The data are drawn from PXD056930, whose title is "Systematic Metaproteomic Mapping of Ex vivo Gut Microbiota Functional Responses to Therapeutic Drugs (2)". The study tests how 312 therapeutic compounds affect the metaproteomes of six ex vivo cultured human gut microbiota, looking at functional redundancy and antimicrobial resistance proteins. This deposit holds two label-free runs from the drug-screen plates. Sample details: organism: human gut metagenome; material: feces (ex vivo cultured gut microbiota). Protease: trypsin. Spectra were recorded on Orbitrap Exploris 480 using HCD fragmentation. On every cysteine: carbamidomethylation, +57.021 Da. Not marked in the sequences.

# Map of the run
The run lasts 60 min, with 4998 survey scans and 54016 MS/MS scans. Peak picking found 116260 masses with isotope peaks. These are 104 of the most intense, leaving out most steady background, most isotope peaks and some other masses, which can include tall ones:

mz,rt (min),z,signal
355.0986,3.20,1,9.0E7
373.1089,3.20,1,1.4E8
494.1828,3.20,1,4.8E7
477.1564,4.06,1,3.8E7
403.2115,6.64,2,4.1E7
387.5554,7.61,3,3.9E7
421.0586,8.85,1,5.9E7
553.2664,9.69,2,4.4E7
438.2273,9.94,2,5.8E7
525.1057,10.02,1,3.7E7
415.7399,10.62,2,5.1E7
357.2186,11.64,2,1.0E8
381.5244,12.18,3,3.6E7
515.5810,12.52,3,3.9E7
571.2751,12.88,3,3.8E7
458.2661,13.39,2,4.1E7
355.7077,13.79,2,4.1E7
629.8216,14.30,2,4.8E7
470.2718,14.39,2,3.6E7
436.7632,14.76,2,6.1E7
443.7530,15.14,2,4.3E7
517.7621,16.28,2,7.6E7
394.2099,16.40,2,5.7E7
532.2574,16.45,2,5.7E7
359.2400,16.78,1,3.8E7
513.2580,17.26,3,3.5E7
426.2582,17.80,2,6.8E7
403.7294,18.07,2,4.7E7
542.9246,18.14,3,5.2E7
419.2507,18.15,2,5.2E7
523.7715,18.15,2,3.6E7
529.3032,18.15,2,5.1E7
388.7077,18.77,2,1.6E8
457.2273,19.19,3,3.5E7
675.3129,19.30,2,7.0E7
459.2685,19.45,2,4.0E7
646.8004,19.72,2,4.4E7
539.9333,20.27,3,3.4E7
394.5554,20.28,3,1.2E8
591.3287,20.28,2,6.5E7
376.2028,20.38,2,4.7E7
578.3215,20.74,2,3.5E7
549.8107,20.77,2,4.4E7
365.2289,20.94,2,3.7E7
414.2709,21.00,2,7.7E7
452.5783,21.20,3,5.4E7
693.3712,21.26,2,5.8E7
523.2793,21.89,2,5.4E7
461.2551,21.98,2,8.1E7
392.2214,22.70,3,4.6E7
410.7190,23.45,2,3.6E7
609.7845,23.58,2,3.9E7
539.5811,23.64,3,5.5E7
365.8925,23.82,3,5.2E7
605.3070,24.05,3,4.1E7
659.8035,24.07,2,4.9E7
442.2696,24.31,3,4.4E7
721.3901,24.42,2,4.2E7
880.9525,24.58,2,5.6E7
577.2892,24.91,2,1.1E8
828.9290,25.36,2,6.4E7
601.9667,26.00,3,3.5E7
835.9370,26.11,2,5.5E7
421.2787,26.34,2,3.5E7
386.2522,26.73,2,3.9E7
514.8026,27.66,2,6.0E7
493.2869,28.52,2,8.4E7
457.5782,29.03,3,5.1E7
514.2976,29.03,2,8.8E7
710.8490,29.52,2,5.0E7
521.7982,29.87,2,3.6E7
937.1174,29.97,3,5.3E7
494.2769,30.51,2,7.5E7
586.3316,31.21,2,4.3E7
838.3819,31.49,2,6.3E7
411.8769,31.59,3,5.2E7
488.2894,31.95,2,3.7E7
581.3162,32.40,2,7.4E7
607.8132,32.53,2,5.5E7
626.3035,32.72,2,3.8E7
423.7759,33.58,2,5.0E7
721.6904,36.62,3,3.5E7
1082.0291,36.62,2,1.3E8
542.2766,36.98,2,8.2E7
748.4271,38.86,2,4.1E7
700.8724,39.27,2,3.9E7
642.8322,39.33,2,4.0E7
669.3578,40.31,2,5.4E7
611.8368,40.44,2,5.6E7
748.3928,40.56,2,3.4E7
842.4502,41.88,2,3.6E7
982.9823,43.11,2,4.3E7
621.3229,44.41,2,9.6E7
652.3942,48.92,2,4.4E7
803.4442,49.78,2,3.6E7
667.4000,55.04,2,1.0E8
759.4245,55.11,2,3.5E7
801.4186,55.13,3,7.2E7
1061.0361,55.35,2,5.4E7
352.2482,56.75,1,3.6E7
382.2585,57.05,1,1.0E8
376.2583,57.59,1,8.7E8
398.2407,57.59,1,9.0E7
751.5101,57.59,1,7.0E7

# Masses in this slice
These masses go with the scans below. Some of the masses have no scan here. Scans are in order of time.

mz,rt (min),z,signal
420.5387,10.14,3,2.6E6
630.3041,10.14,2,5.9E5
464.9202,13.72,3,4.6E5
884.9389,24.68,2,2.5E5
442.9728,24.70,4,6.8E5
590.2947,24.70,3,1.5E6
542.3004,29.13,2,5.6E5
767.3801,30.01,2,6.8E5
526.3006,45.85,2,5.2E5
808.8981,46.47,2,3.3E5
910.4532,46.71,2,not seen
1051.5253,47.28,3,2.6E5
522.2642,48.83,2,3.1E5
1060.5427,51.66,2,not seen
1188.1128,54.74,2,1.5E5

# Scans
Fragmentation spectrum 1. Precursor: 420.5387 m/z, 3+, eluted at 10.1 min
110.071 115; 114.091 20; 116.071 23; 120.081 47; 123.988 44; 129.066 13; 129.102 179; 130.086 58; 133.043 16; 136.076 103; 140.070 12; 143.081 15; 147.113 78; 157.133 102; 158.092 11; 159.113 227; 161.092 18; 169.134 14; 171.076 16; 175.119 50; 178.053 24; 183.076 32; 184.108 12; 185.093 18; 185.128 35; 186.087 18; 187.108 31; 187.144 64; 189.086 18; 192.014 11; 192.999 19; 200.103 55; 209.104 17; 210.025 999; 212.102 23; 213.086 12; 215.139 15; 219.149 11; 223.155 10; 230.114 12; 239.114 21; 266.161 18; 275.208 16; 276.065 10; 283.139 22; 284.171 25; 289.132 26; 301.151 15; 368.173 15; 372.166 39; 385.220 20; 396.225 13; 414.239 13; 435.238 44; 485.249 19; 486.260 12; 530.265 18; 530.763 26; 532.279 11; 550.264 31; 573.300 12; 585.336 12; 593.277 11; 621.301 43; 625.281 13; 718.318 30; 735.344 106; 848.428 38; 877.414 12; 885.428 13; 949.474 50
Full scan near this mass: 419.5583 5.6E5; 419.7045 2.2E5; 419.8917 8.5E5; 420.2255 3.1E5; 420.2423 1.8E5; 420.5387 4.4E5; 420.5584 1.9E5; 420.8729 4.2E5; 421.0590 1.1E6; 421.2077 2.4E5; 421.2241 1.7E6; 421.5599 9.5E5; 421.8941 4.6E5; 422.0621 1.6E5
Proposed sequence: SVSTDTHFTHK, probability 90%
Fragment ions:
ion	m/z
a2	159.113
y1-H2O	129.102
imm H	110.071
y1	147.113
y1-NH3	130.086
imm F	120.081
b2	187.108
y2	284.171
y3	385.220
y2-H2O	266.161
y7	885.428
y3-H2O++	184.108

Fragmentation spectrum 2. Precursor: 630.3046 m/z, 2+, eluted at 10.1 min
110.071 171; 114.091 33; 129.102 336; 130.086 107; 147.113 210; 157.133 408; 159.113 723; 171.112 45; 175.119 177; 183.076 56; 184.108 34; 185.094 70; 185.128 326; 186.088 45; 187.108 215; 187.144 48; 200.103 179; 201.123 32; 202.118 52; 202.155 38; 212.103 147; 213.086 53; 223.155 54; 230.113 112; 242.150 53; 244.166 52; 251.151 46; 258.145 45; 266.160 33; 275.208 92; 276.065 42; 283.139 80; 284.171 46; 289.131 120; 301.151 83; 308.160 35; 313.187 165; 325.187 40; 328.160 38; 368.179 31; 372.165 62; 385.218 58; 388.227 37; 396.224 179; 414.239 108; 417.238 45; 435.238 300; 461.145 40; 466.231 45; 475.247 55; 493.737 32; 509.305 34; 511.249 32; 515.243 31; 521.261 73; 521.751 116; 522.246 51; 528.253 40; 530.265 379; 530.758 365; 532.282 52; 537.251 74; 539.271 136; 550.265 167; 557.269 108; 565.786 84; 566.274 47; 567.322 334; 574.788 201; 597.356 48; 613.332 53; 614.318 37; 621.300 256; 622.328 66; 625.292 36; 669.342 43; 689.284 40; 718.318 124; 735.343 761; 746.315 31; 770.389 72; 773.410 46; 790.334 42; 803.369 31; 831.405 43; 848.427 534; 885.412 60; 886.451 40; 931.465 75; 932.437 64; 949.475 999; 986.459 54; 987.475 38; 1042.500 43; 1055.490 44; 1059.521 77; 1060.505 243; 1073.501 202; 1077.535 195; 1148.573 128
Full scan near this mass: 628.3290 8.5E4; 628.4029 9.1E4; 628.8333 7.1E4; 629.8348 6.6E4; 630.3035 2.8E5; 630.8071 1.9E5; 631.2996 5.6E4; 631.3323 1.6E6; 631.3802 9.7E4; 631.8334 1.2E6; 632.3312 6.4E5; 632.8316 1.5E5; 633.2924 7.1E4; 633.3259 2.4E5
The same neutral mass as scan 1, in a different charge state and at about the same time. Recurring here: that scan's b2, y1, y2, y3 and y7.
Proposed sequence: SVSTDTHFTHK, probability 99%
Fragment ions:
ion	m/z
a2	159.113
y1-H2O	129.102
parent-H2O++	621.300
b2	187.108
y1	147.113
y9	1073.501
imm H	110.071
y1-NH3	130.086
y9++	537.251
y6	770.389
y7	885.412
y3	385.218
y8	986.459
y4	532.282
y2	284.171
y9-H2O	1055.490
y5	669.342
y9-H2O++	528.253
y2-H2O	266.160
y8++	493.737

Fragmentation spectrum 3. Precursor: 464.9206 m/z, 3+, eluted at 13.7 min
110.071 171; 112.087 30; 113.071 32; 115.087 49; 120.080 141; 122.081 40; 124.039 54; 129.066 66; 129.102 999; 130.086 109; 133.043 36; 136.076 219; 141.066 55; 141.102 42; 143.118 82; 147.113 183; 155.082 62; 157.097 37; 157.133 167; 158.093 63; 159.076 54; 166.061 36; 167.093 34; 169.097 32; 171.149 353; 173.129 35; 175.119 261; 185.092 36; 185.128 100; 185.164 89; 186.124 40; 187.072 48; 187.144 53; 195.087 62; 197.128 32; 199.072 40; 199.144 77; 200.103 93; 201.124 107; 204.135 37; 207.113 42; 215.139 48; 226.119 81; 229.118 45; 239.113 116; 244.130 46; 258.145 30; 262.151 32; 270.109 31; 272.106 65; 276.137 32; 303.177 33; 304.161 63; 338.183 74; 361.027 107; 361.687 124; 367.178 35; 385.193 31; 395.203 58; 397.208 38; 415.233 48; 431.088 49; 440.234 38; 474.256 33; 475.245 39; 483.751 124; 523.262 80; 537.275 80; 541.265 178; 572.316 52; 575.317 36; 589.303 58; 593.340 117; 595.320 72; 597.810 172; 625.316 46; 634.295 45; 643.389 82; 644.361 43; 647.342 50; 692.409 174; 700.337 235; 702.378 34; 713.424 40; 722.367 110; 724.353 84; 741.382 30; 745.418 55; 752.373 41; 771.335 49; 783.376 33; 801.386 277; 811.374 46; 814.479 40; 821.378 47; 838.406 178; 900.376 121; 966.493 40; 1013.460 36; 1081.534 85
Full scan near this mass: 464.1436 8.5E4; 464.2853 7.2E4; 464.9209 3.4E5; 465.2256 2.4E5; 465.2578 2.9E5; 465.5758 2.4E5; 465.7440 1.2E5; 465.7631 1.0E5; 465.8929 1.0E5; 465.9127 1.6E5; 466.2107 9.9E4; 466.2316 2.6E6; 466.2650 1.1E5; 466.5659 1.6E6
Proposed sequence: VVIDKNEEKYR, probability 99%
Fragment ions:
ion	m/z
a2	171.149
y1	175.119
imm Y	136.076
y6	838.406
y8++	541.265
y9++	597.810
y7++	483.751
y8	1081.534
y5	724.353
b2	199.144
y2	338.183
y4	595.320
y1-NH3	158.093
y9-NH3++	589.303
y10++	647.342
y6-NH3	821.378
y7	966.493
y7-NH3++	475.245
imm R-NH3	112.087

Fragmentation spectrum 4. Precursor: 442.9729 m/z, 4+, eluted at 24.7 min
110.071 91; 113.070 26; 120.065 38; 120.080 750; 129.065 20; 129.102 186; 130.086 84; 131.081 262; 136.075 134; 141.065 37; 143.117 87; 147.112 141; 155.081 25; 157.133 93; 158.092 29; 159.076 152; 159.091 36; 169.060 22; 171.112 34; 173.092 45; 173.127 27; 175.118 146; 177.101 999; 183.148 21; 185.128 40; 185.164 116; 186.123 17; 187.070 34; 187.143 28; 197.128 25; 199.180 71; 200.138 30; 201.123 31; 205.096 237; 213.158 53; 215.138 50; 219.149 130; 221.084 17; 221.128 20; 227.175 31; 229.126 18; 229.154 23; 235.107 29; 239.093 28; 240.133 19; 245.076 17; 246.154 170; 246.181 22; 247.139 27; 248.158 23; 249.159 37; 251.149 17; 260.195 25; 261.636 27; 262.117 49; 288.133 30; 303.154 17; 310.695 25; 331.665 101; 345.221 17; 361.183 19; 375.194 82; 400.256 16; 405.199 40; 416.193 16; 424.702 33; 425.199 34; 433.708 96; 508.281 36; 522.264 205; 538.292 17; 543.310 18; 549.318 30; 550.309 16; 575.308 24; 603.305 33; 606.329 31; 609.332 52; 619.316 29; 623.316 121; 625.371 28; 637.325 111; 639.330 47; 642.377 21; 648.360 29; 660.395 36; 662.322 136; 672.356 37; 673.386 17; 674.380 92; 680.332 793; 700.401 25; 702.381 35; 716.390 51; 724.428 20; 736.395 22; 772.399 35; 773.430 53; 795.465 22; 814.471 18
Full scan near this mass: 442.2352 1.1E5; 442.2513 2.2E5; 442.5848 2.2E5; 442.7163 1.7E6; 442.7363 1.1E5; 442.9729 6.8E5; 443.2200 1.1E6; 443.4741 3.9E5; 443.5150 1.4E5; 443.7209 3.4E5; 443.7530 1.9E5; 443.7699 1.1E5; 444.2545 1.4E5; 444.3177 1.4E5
Proposed sequence: SAEGEDEQKAVEHLVK, probability 90%
Fragment ions:
ion	m/z
a2	131.081
y1-H2O	129.102
b2	159.076
y1	147.112
imm H	110.071
y1-NH3	130.086
b2-H2O	141.065
y11++	648.360
y5	625.371
y2-NH3	229.154
y7	795.465
y2	246.181
y6	724.428

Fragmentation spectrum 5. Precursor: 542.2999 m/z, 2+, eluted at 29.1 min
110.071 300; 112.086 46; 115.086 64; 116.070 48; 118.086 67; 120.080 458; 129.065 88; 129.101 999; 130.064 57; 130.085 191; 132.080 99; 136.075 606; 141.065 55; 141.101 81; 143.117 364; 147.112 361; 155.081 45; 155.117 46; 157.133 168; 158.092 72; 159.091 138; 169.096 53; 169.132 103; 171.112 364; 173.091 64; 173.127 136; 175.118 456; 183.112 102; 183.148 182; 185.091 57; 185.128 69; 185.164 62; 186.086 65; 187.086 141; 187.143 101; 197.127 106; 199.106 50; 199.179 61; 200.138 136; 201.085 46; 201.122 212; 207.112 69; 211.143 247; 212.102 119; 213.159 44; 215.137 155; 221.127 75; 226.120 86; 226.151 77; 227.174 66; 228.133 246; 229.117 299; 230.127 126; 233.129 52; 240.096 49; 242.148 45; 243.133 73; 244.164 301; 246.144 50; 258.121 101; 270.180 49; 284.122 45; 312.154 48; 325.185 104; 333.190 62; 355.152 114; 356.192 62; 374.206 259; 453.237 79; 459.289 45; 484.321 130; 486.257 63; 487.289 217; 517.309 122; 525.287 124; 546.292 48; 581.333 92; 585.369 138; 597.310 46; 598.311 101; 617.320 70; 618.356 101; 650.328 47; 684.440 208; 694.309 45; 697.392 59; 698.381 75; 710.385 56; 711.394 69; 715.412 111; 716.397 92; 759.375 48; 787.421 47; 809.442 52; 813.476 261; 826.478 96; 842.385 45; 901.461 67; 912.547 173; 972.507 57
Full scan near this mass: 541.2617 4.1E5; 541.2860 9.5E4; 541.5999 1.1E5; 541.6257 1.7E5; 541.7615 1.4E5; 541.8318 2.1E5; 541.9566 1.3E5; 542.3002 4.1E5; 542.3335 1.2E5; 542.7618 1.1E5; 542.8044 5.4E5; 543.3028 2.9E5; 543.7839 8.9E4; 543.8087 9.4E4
Proposed sequence: AWKPNIQQV, probability 80%
Fragment ions:
ion	m/z
y2-NH3	229.117
y3	374.206
y2-H2O	228.133
y4	487.289
imm W	159.091
a2	230.127
b2	258.121
y7	826.478
y6	698.381
y1	118.086
y3-H2O	356.192
b6	710.385
y7-NH3	809.442
y2	246.144
b5	597.310

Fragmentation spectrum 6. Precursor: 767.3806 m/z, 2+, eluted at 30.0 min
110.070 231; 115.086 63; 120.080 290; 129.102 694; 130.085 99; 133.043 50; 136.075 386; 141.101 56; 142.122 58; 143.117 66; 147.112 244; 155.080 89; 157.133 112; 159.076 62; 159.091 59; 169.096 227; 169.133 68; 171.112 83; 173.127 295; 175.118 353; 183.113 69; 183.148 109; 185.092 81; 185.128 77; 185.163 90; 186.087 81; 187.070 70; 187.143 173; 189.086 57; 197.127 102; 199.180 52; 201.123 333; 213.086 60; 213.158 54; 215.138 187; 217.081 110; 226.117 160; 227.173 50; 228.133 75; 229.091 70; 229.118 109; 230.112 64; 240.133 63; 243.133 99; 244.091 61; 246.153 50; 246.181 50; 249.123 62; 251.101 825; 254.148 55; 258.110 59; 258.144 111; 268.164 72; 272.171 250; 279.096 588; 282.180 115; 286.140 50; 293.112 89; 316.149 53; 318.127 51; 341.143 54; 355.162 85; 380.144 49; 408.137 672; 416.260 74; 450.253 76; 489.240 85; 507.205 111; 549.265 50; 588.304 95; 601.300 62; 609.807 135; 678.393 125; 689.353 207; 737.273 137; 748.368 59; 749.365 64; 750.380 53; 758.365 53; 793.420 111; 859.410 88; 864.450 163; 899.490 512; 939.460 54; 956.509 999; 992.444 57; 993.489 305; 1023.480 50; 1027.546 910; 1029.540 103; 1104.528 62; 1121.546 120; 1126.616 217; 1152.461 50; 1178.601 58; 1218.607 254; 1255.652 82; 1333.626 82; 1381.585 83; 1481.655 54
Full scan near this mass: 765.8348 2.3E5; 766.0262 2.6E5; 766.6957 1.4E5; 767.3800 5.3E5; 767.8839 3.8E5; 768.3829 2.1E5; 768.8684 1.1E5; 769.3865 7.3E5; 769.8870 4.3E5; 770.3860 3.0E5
Proposed sequence: DYEVAGPITVENAR, probability 99%
Fragment ions:
ion	m/z
y9	956.509
y10	1027.546
a2	251.101
b3	408.137
b2	279.096
y8	899.490
imm Y	136.075
y1	175.118
int TV	201.123
int TV-CO	173.127
y11	1126.616
y6	689.353
int IT	215.138
int IT-CO	187.143
int AGP	226.117
b4	507.205
int EV	229.118
int IT-H2O	197.127
y5	588.304
int YE	293.112
int GP	155.080
y4	489.240
int VA	171.112
y12	1255.652
int NA	186.087
y8++	450.253
int VAG	228.133
int GPI	268.164
int TV-H2O	183.113
int VA-CO	143.117
int EN	244.091
parent-H2O++	758.365
y2	246.153
a3	380.144

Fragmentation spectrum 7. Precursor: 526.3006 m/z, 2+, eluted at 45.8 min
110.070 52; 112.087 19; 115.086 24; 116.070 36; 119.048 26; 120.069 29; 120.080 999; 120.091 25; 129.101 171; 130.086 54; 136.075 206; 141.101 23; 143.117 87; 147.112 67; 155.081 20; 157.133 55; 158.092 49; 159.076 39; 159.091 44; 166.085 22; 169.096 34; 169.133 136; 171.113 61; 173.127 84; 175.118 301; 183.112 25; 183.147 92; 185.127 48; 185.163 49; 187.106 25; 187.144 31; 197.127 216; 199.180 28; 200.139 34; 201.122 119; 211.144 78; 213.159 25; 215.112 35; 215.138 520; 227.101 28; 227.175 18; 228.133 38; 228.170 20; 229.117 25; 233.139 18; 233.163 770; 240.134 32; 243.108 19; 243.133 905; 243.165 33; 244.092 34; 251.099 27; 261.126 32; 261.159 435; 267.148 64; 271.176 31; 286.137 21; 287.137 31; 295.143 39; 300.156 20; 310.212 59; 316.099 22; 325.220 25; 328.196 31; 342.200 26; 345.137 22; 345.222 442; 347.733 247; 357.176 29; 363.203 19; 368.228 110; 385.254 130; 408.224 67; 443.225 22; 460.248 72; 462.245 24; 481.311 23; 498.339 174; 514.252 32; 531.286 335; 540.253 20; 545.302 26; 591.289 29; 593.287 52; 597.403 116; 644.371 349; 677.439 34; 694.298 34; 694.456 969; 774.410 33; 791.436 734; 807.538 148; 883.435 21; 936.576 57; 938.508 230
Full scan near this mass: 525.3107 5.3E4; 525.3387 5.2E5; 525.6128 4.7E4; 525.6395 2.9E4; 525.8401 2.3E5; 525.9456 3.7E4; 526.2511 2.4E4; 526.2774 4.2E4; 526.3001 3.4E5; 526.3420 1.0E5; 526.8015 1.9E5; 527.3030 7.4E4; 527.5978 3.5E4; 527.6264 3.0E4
Proposed sequence: IFFLADGIR, probability 99%
Fragment ions:
ion	m/z
imm F	120.080
a2	233.163
y7	791.436
y3	345.222
b2	261.159
y6	644.371
y5	531.286
y1	175.118
y8	938.508
int GI-CO	143.117
y4	460.248
b3	408.224
int FF-CO	267.148
int GI	171.113
int LA-CO	157.133
y1-NH3	158.092
int LA	185.127
int FF	295.143
int ADG	244.092
y7-NH3	774.410
y5-NH3	514.252
y2-NH3	271.176
y3-NH3	328.196
int LADG	357.176
y4-NH3	443.225
int DGI	286.137
int LAD	300.156
imm R-NH3	112.087

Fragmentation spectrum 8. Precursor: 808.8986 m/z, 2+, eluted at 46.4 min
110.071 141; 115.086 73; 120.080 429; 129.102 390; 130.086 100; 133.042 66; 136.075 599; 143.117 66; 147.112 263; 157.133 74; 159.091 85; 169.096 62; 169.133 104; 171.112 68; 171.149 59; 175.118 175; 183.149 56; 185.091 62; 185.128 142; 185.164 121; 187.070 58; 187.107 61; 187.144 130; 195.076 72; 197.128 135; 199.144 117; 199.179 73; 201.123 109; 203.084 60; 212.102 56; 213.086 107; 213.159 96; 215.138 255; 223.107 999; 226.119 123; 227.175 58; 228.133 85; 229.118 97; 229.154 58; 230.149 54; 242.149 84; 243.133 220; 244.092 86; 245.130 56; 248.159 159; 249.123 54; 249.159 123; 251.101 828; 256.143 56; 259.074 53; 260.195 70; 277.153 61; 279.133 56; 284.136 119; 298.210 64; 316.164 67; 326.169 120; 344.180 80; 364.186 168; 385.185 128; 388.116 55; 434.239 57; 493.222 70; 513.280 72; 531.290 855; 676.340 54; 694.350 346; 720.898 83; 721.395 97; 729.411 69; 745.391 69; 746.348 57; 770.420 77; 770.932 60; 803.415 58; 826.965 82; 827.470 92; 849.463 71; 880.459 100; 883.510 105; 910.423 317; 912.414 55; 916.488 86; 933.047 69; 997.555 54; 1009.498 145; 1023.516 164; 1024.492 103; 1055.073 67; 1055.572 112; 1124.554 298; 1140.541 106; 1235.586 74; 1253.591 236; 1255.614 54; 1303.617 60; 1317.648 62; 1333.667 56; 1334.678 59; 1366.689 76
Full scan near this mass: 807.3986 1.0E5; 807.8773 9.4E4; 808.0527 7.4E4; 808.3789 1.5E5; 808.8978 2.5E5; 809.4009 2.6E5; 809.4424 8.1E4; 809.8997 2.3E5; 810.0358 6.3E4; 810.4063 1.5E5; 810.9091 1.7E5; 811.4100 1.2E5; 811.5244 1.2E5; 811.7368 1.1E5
Proposed sequence: SYIETLTDYPWTK, probability 99%
Fragment ions:
ion	m/z
a2	223.107
y4	531.290
b2	251.101
imm Y	136.075
y1-H2O	129.102
y5	694.350
y7	910.423
y9	1124.554
y1	147.112
int TL	215.138
y10	1253.591
int IE	243.133
b3	364.186
y8	1023.516
y2	248.159
int TL-H2O	197.128
int TL-CO	187.144
int PWT	385.185
int YI-CO	249.159
int IET-H2O	326.169
int PW	284.136
y1-NH3	130.086
imm W	159.091
int IET	344.180
y11	1366.689
y10-H2O	1235.586
y4-H2O	513.280
b4	493.222
int YI	277.153
y3	434.239
int PW-CO	256.143
y5-H2O	676.340
y2-H2O	230.149

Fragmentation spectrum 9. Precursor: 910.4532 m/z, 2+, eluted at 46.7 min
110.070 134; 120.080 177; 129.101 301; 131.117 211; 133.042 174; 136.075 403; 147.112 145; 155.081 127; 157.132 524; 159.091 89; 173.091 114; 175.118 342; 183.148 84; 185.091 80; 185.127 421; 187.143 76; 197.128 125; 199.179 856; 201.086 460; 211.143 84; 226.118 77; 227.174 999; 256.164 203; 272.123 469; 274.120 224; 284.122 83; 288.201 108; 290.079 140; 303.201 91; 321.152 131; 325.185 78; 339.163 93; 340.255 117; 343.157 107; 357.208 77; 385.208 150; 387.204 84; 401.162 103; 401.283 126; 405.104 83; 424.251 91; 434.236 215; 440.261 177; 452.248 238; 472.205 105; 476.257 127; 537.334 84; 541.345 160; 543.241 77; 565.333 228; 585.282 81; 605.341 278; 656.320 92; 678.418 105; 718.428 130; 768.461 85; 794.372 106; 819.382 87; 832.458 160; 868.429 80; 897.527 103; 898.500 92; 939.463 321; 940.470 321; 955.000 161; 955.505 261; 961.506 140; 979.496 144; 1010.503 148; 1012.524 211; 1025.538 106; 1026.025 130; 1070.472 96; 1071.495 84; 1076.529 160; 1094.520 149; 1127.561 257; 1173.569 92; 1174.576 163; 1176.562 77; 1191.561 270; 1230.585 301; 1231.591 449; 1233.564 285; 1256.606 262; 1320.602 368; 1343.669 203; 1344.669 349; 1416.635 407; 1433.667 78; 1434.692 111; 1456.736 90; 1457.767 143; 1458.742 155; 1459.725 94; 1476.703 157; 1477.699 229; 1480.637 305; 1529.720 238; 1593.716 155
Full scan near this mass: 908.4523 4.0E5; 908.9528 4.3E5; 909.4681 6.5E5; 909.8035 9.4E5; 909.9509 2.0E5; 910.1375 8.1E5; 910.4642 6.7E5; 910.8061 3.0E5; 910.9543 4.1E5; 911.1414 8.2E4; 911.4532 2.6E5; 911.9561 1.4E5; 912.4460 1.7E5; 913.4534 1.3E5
Proposed sequence: ILLCEDDENLGM[Oxidation]LLR, probability 99%
Fragment ions:
ion	m/z
b2	227.174
a2	199.179
y12-CH4SO	1416.635
y11	1320.602
y1	175.118
y12	1480.637
y5	605.341
y10	1191.561
y11-CH4SO	1256.606
y10-CH4SO	1127.561
y13-CH4SO	1529.720
imm C(cam)	133.042
y7	832.458
y9	1076.529
y5-CH4SO	541.345
y13	1593.716
y8	961.506
y6	718.428
y3	401.283
b3	340.255
y2	288.201
int LLC	387.204
int CED	405.104
Further peaks fit a co-eluting peptide: AIAEAEAYPGPSLIIGYAPCELHGVK (3+), giving y1 147.112, b2 185.127, b3 256.164, y3 303.201, b4 385.208, y4 440.261, b6 585.282, b7 656.320, b8 819.382, y8 939.463, y9 1010.503, y10 1173.569, y11 1230.585, y12 1343.669

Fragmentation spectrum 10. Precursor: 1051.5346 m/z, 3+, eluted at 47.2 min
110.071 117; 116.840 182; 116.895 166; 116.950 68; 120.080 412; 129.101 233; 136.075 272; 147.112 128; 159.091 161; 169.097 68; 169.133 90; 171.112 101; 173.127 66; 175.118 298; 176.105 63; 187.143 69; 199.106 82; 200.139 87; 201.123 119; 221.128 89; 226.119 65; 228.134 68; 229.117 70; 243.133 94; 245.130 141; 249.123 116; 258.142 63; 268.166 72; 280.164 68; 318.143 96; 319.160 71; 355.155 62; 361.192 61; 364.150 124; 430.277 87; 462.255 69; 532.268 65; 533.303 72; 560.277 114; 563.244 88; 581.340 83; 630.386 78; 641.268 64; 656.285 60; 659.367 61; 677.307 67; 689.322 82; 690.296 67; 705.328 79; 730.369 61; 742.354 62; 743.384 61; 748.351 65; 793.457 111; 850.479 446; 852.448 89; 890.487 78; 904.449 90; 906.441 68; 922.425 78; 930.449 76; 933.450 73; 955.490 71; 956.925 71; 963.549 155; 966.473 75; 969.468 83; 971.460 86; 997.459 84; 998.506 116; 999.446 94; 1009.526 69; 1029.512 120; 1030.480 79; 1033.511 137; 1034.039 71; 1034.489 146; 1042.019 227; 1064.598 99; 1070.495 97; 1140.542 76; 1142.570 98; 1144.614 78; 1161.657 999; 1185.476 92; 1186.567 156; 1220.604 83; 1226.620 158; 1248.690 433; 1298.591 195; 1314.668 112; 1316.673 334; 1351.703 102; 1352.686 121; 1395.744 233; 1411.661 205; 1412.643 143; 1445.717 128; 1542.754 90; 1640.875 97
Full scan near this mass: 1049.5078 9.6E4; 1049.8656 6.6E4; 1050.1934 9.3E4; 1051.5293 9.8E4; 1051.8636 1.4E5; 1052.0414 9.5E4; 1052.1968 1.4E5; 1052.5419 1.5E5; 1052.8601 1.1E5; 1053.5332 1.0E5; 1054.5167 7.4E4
Proposed sequence: FTDAQGNQHEGIITSGTFSPTLGYSIALAR, probability 90%
Fragment ions:
ion	m/z
y11	1161.657
y8	850.479
y12	1248.690
imm F	120.080
y1	175.118
imm Y	136.075
y13	1395.744
b13	1411.661
b12	1298.591
y9	963.549
b28-NH3++	1445.717
b3	364.150
int SI	201.123
imm H	110.071
b2	249.123
y7	793.457
int GI	171.112
y10	1064.598
y16	1640.875
b9	999.446
b11	1185.476
a2	221.128
b5	563.244
y4	430.277
y11++	581.340
int PT	199.106
y6	630.386
y11-NH3	1144.614
int SI-CO	173.127
b14-NH3++	748.351
b12-NH3++	641.268

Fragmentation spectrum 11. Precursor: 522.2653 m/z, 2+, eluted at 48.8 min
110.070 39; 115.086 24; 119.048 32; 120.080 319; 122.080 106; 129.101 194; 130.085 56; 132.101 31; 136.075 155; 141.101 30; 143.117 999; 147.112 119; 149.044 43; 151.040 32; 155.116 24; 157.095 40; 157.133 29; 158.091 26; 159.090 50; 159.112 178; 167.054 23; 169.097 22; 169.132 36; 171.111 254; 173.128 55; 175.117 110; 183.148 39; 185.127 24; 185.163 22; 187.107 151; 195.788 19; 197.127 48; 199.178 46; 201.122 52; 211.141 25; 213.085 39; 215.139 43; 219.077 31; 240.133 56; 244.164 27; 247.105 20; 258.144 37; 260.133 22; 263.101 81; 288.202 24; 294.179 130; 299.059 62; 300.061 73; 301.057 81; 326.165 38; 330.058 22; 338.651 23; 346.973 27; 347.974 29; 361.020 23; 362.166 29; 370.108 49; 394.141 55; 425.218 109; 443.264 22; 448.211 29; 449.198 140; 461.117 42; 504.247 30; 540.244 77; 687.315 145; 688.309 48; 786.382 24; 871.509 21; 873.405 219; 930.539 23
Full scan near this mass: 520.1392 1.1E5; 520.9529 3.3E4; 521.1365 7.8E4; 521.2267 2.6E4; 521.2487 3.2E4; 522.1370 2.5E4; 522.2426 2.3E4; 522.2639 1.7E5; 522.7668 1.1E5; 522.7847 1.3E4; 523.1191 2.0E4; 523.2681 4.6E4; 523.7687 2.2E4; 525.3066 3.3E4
Proposed sequence: AVSVFDMFK, probability 99%
Fragment ions:
ion	m/z
a2	143.117
imm F	120.080
b2	171.111
y7	873.405
y1-H2O	129.101
int VS-CO	159.112
int VS	187.107
y5	687.315
int SVFD	449.198
y2	294.179
y1	147.112
y3	425.218
int FD	263.101
y4	540.244
b3-H2O	240.133
y1-NH3	130.085
int FDM	394.141
b3	258.144
int VFD	362.166
y6	786.382
int VS-H2O	169.097

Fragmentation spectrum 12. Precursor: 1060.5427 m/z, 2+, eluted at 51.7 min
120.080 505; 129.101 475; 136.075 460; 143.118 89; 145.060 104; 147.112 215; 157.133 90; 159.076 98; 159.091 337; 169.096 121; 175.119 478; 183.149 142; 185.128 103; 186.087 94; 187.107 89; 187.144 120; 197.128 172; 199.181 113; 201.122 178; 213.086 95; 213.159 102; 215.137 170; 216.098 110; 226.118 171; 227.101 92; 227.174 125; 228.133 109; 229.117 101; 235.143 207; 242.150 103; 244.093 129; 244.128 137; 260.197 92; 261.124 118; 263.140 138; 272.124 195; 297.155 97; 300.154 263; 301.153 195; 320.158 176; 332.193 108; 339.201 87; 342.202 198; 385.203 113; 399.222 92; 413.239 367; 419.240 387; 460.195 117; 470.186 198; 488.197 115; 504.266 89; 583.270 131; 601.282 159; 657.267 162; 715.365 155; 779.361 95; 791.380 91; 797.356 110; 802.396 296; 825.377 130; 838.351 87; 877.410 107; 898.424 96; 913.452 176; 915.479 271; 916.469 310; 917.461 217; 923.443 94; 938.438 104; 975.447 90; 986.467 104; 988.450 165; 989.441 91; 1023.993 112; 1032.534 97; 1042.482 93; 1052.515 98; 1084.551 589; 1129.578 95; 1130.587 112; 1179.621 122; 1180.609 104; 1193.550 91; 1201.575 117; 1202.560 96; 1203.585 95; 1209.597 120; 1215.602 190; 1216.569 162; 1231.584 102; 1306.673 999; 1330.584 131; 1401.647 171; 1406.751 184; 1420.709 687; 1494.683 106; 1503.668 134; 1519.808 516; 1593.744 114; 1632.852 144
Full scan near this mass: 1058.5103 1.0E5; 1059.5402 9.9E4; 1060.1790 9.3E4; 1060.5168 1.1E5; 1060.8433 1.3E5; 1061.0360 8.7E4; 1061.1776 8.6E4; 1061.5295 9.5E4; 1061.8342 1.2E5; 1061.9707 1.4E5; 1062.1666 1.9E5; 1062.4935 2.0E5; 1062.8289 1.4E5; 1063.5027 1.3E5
Proposed sequence: LLDAIVDYMPAPTDVEDIK selected as M+2, probability 99%
Fragment ions:
ion	m/z
y10	1084.551
y1-H2O	129.101
imm Y	136.075
b4	413.239
y8	916.469
y1	147.112
b3	342.202
y11	1215.602
b2	227.174
a2	199.181
y2	260.197
y4	504.266

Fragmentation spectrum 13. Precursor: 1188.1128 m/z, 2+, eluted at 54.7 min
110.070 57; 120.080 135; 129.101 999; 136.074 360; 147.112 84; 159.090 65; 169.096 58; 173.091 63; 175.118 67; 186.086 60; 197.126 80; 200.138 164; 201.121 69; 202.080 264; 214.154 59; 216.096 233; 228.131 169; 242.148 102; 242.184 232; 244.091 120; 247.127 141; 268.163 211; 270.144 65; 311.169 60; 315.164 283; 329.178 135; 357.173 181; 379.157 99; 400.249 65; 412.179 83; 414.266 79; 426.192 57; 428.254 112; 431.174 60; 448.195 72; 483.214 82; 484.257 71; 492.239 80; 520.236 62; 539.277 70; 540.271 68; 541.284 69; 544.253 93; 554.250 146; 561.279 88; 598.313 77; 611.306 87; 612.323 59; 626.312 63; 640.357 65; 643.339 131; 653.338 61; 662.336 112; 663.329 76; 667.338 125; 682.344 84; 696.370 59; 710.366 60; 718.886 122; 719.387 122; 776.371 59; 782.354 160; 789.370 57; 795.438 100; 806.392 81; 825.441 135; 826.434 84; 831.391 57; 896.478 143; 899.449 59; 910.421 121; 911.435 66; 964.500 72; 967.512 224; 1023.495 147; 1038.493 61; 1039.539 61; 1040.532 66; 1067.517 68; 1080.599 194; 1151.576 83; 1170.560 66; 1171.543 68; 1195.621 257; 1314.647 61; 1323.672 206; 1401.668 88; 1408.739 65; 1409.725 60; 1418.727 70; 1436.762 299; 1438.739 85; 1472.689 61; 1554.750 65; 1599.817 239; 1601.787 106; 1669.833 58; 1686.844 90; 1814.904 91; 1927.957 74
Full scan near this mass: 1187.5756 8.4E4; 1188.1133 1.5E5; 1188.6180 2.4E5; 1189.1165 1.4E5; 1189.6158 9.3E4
Proposed sequence: ATLKPEGQAALDQLYSQLSNLD, probability 99%
Fragment ions:
ion	m/z
imm Y	136.074
b14	1436.762
int LSN	315.164
b12	1195.621
b15	1599.817
b10	967.512
b3-H2O	268.163
b13	1323.672
b11	1080.599
int LDQ	357.173
int PEGQAA	554.250
b9	896.478
y2	247.127
int SQL	329.178
b8	825.441
b14++	718.886
b14++ M+1	719.387
b13++	662.336
int YSQ	379.157
y5-NH3	544.253
b17	1814.904
b16	1686.844
y5	561.279
int PEGQ	412.179
int PEGQA	483.214
int QLYS	492.239
b4	414.266
b12++	598.313
b18	1927.957
b18++	964.500
y4	448.195
b14-H2O	1418.727
b6	640.357
b2	173.091
int DQLY	520.236
b13-H2O++	653.338
int SQL-H2O	311.169
y4-NH3	431.174
b14-NH3++	710.366
b17-NH3++	899.449
y7	776.371
b16-NH3	1669.833

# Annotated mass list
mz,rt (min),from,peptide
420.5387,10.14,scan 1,SVSTDTHFTHK
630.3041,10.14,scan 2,SVSTDTHFTHK
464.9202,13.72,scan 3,VVIDKNEEKYR
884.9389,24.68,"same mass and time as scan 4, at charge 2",SAEGEDEQKAVEHLVK
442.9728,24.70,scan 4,SAEGEDEQKAVEHLVK
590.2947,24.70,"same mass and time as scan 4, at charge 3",SAEGEDEQKAVEHLVK
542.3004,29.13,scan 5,AWKPNIQQV (uncertain)
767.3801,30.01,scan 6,DYEVAGPITVENAR
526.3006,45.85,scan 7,IFFLADGIR
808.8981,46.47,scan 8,SYIETLTDYPWTK
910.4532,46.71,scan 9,ILLCEDDENLGM[Oxidation]LLR
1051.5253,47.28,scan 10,FTDAQGNQHEGIITSGTFSPTLGYSIALAR
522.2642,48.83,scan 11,AVSVFDMFK
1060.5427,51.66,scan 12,LLDAIVDYMPAPTDVEDIK selected as M+2
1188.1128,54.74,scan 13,ATLKPEGQAALDQLYSQLSNLD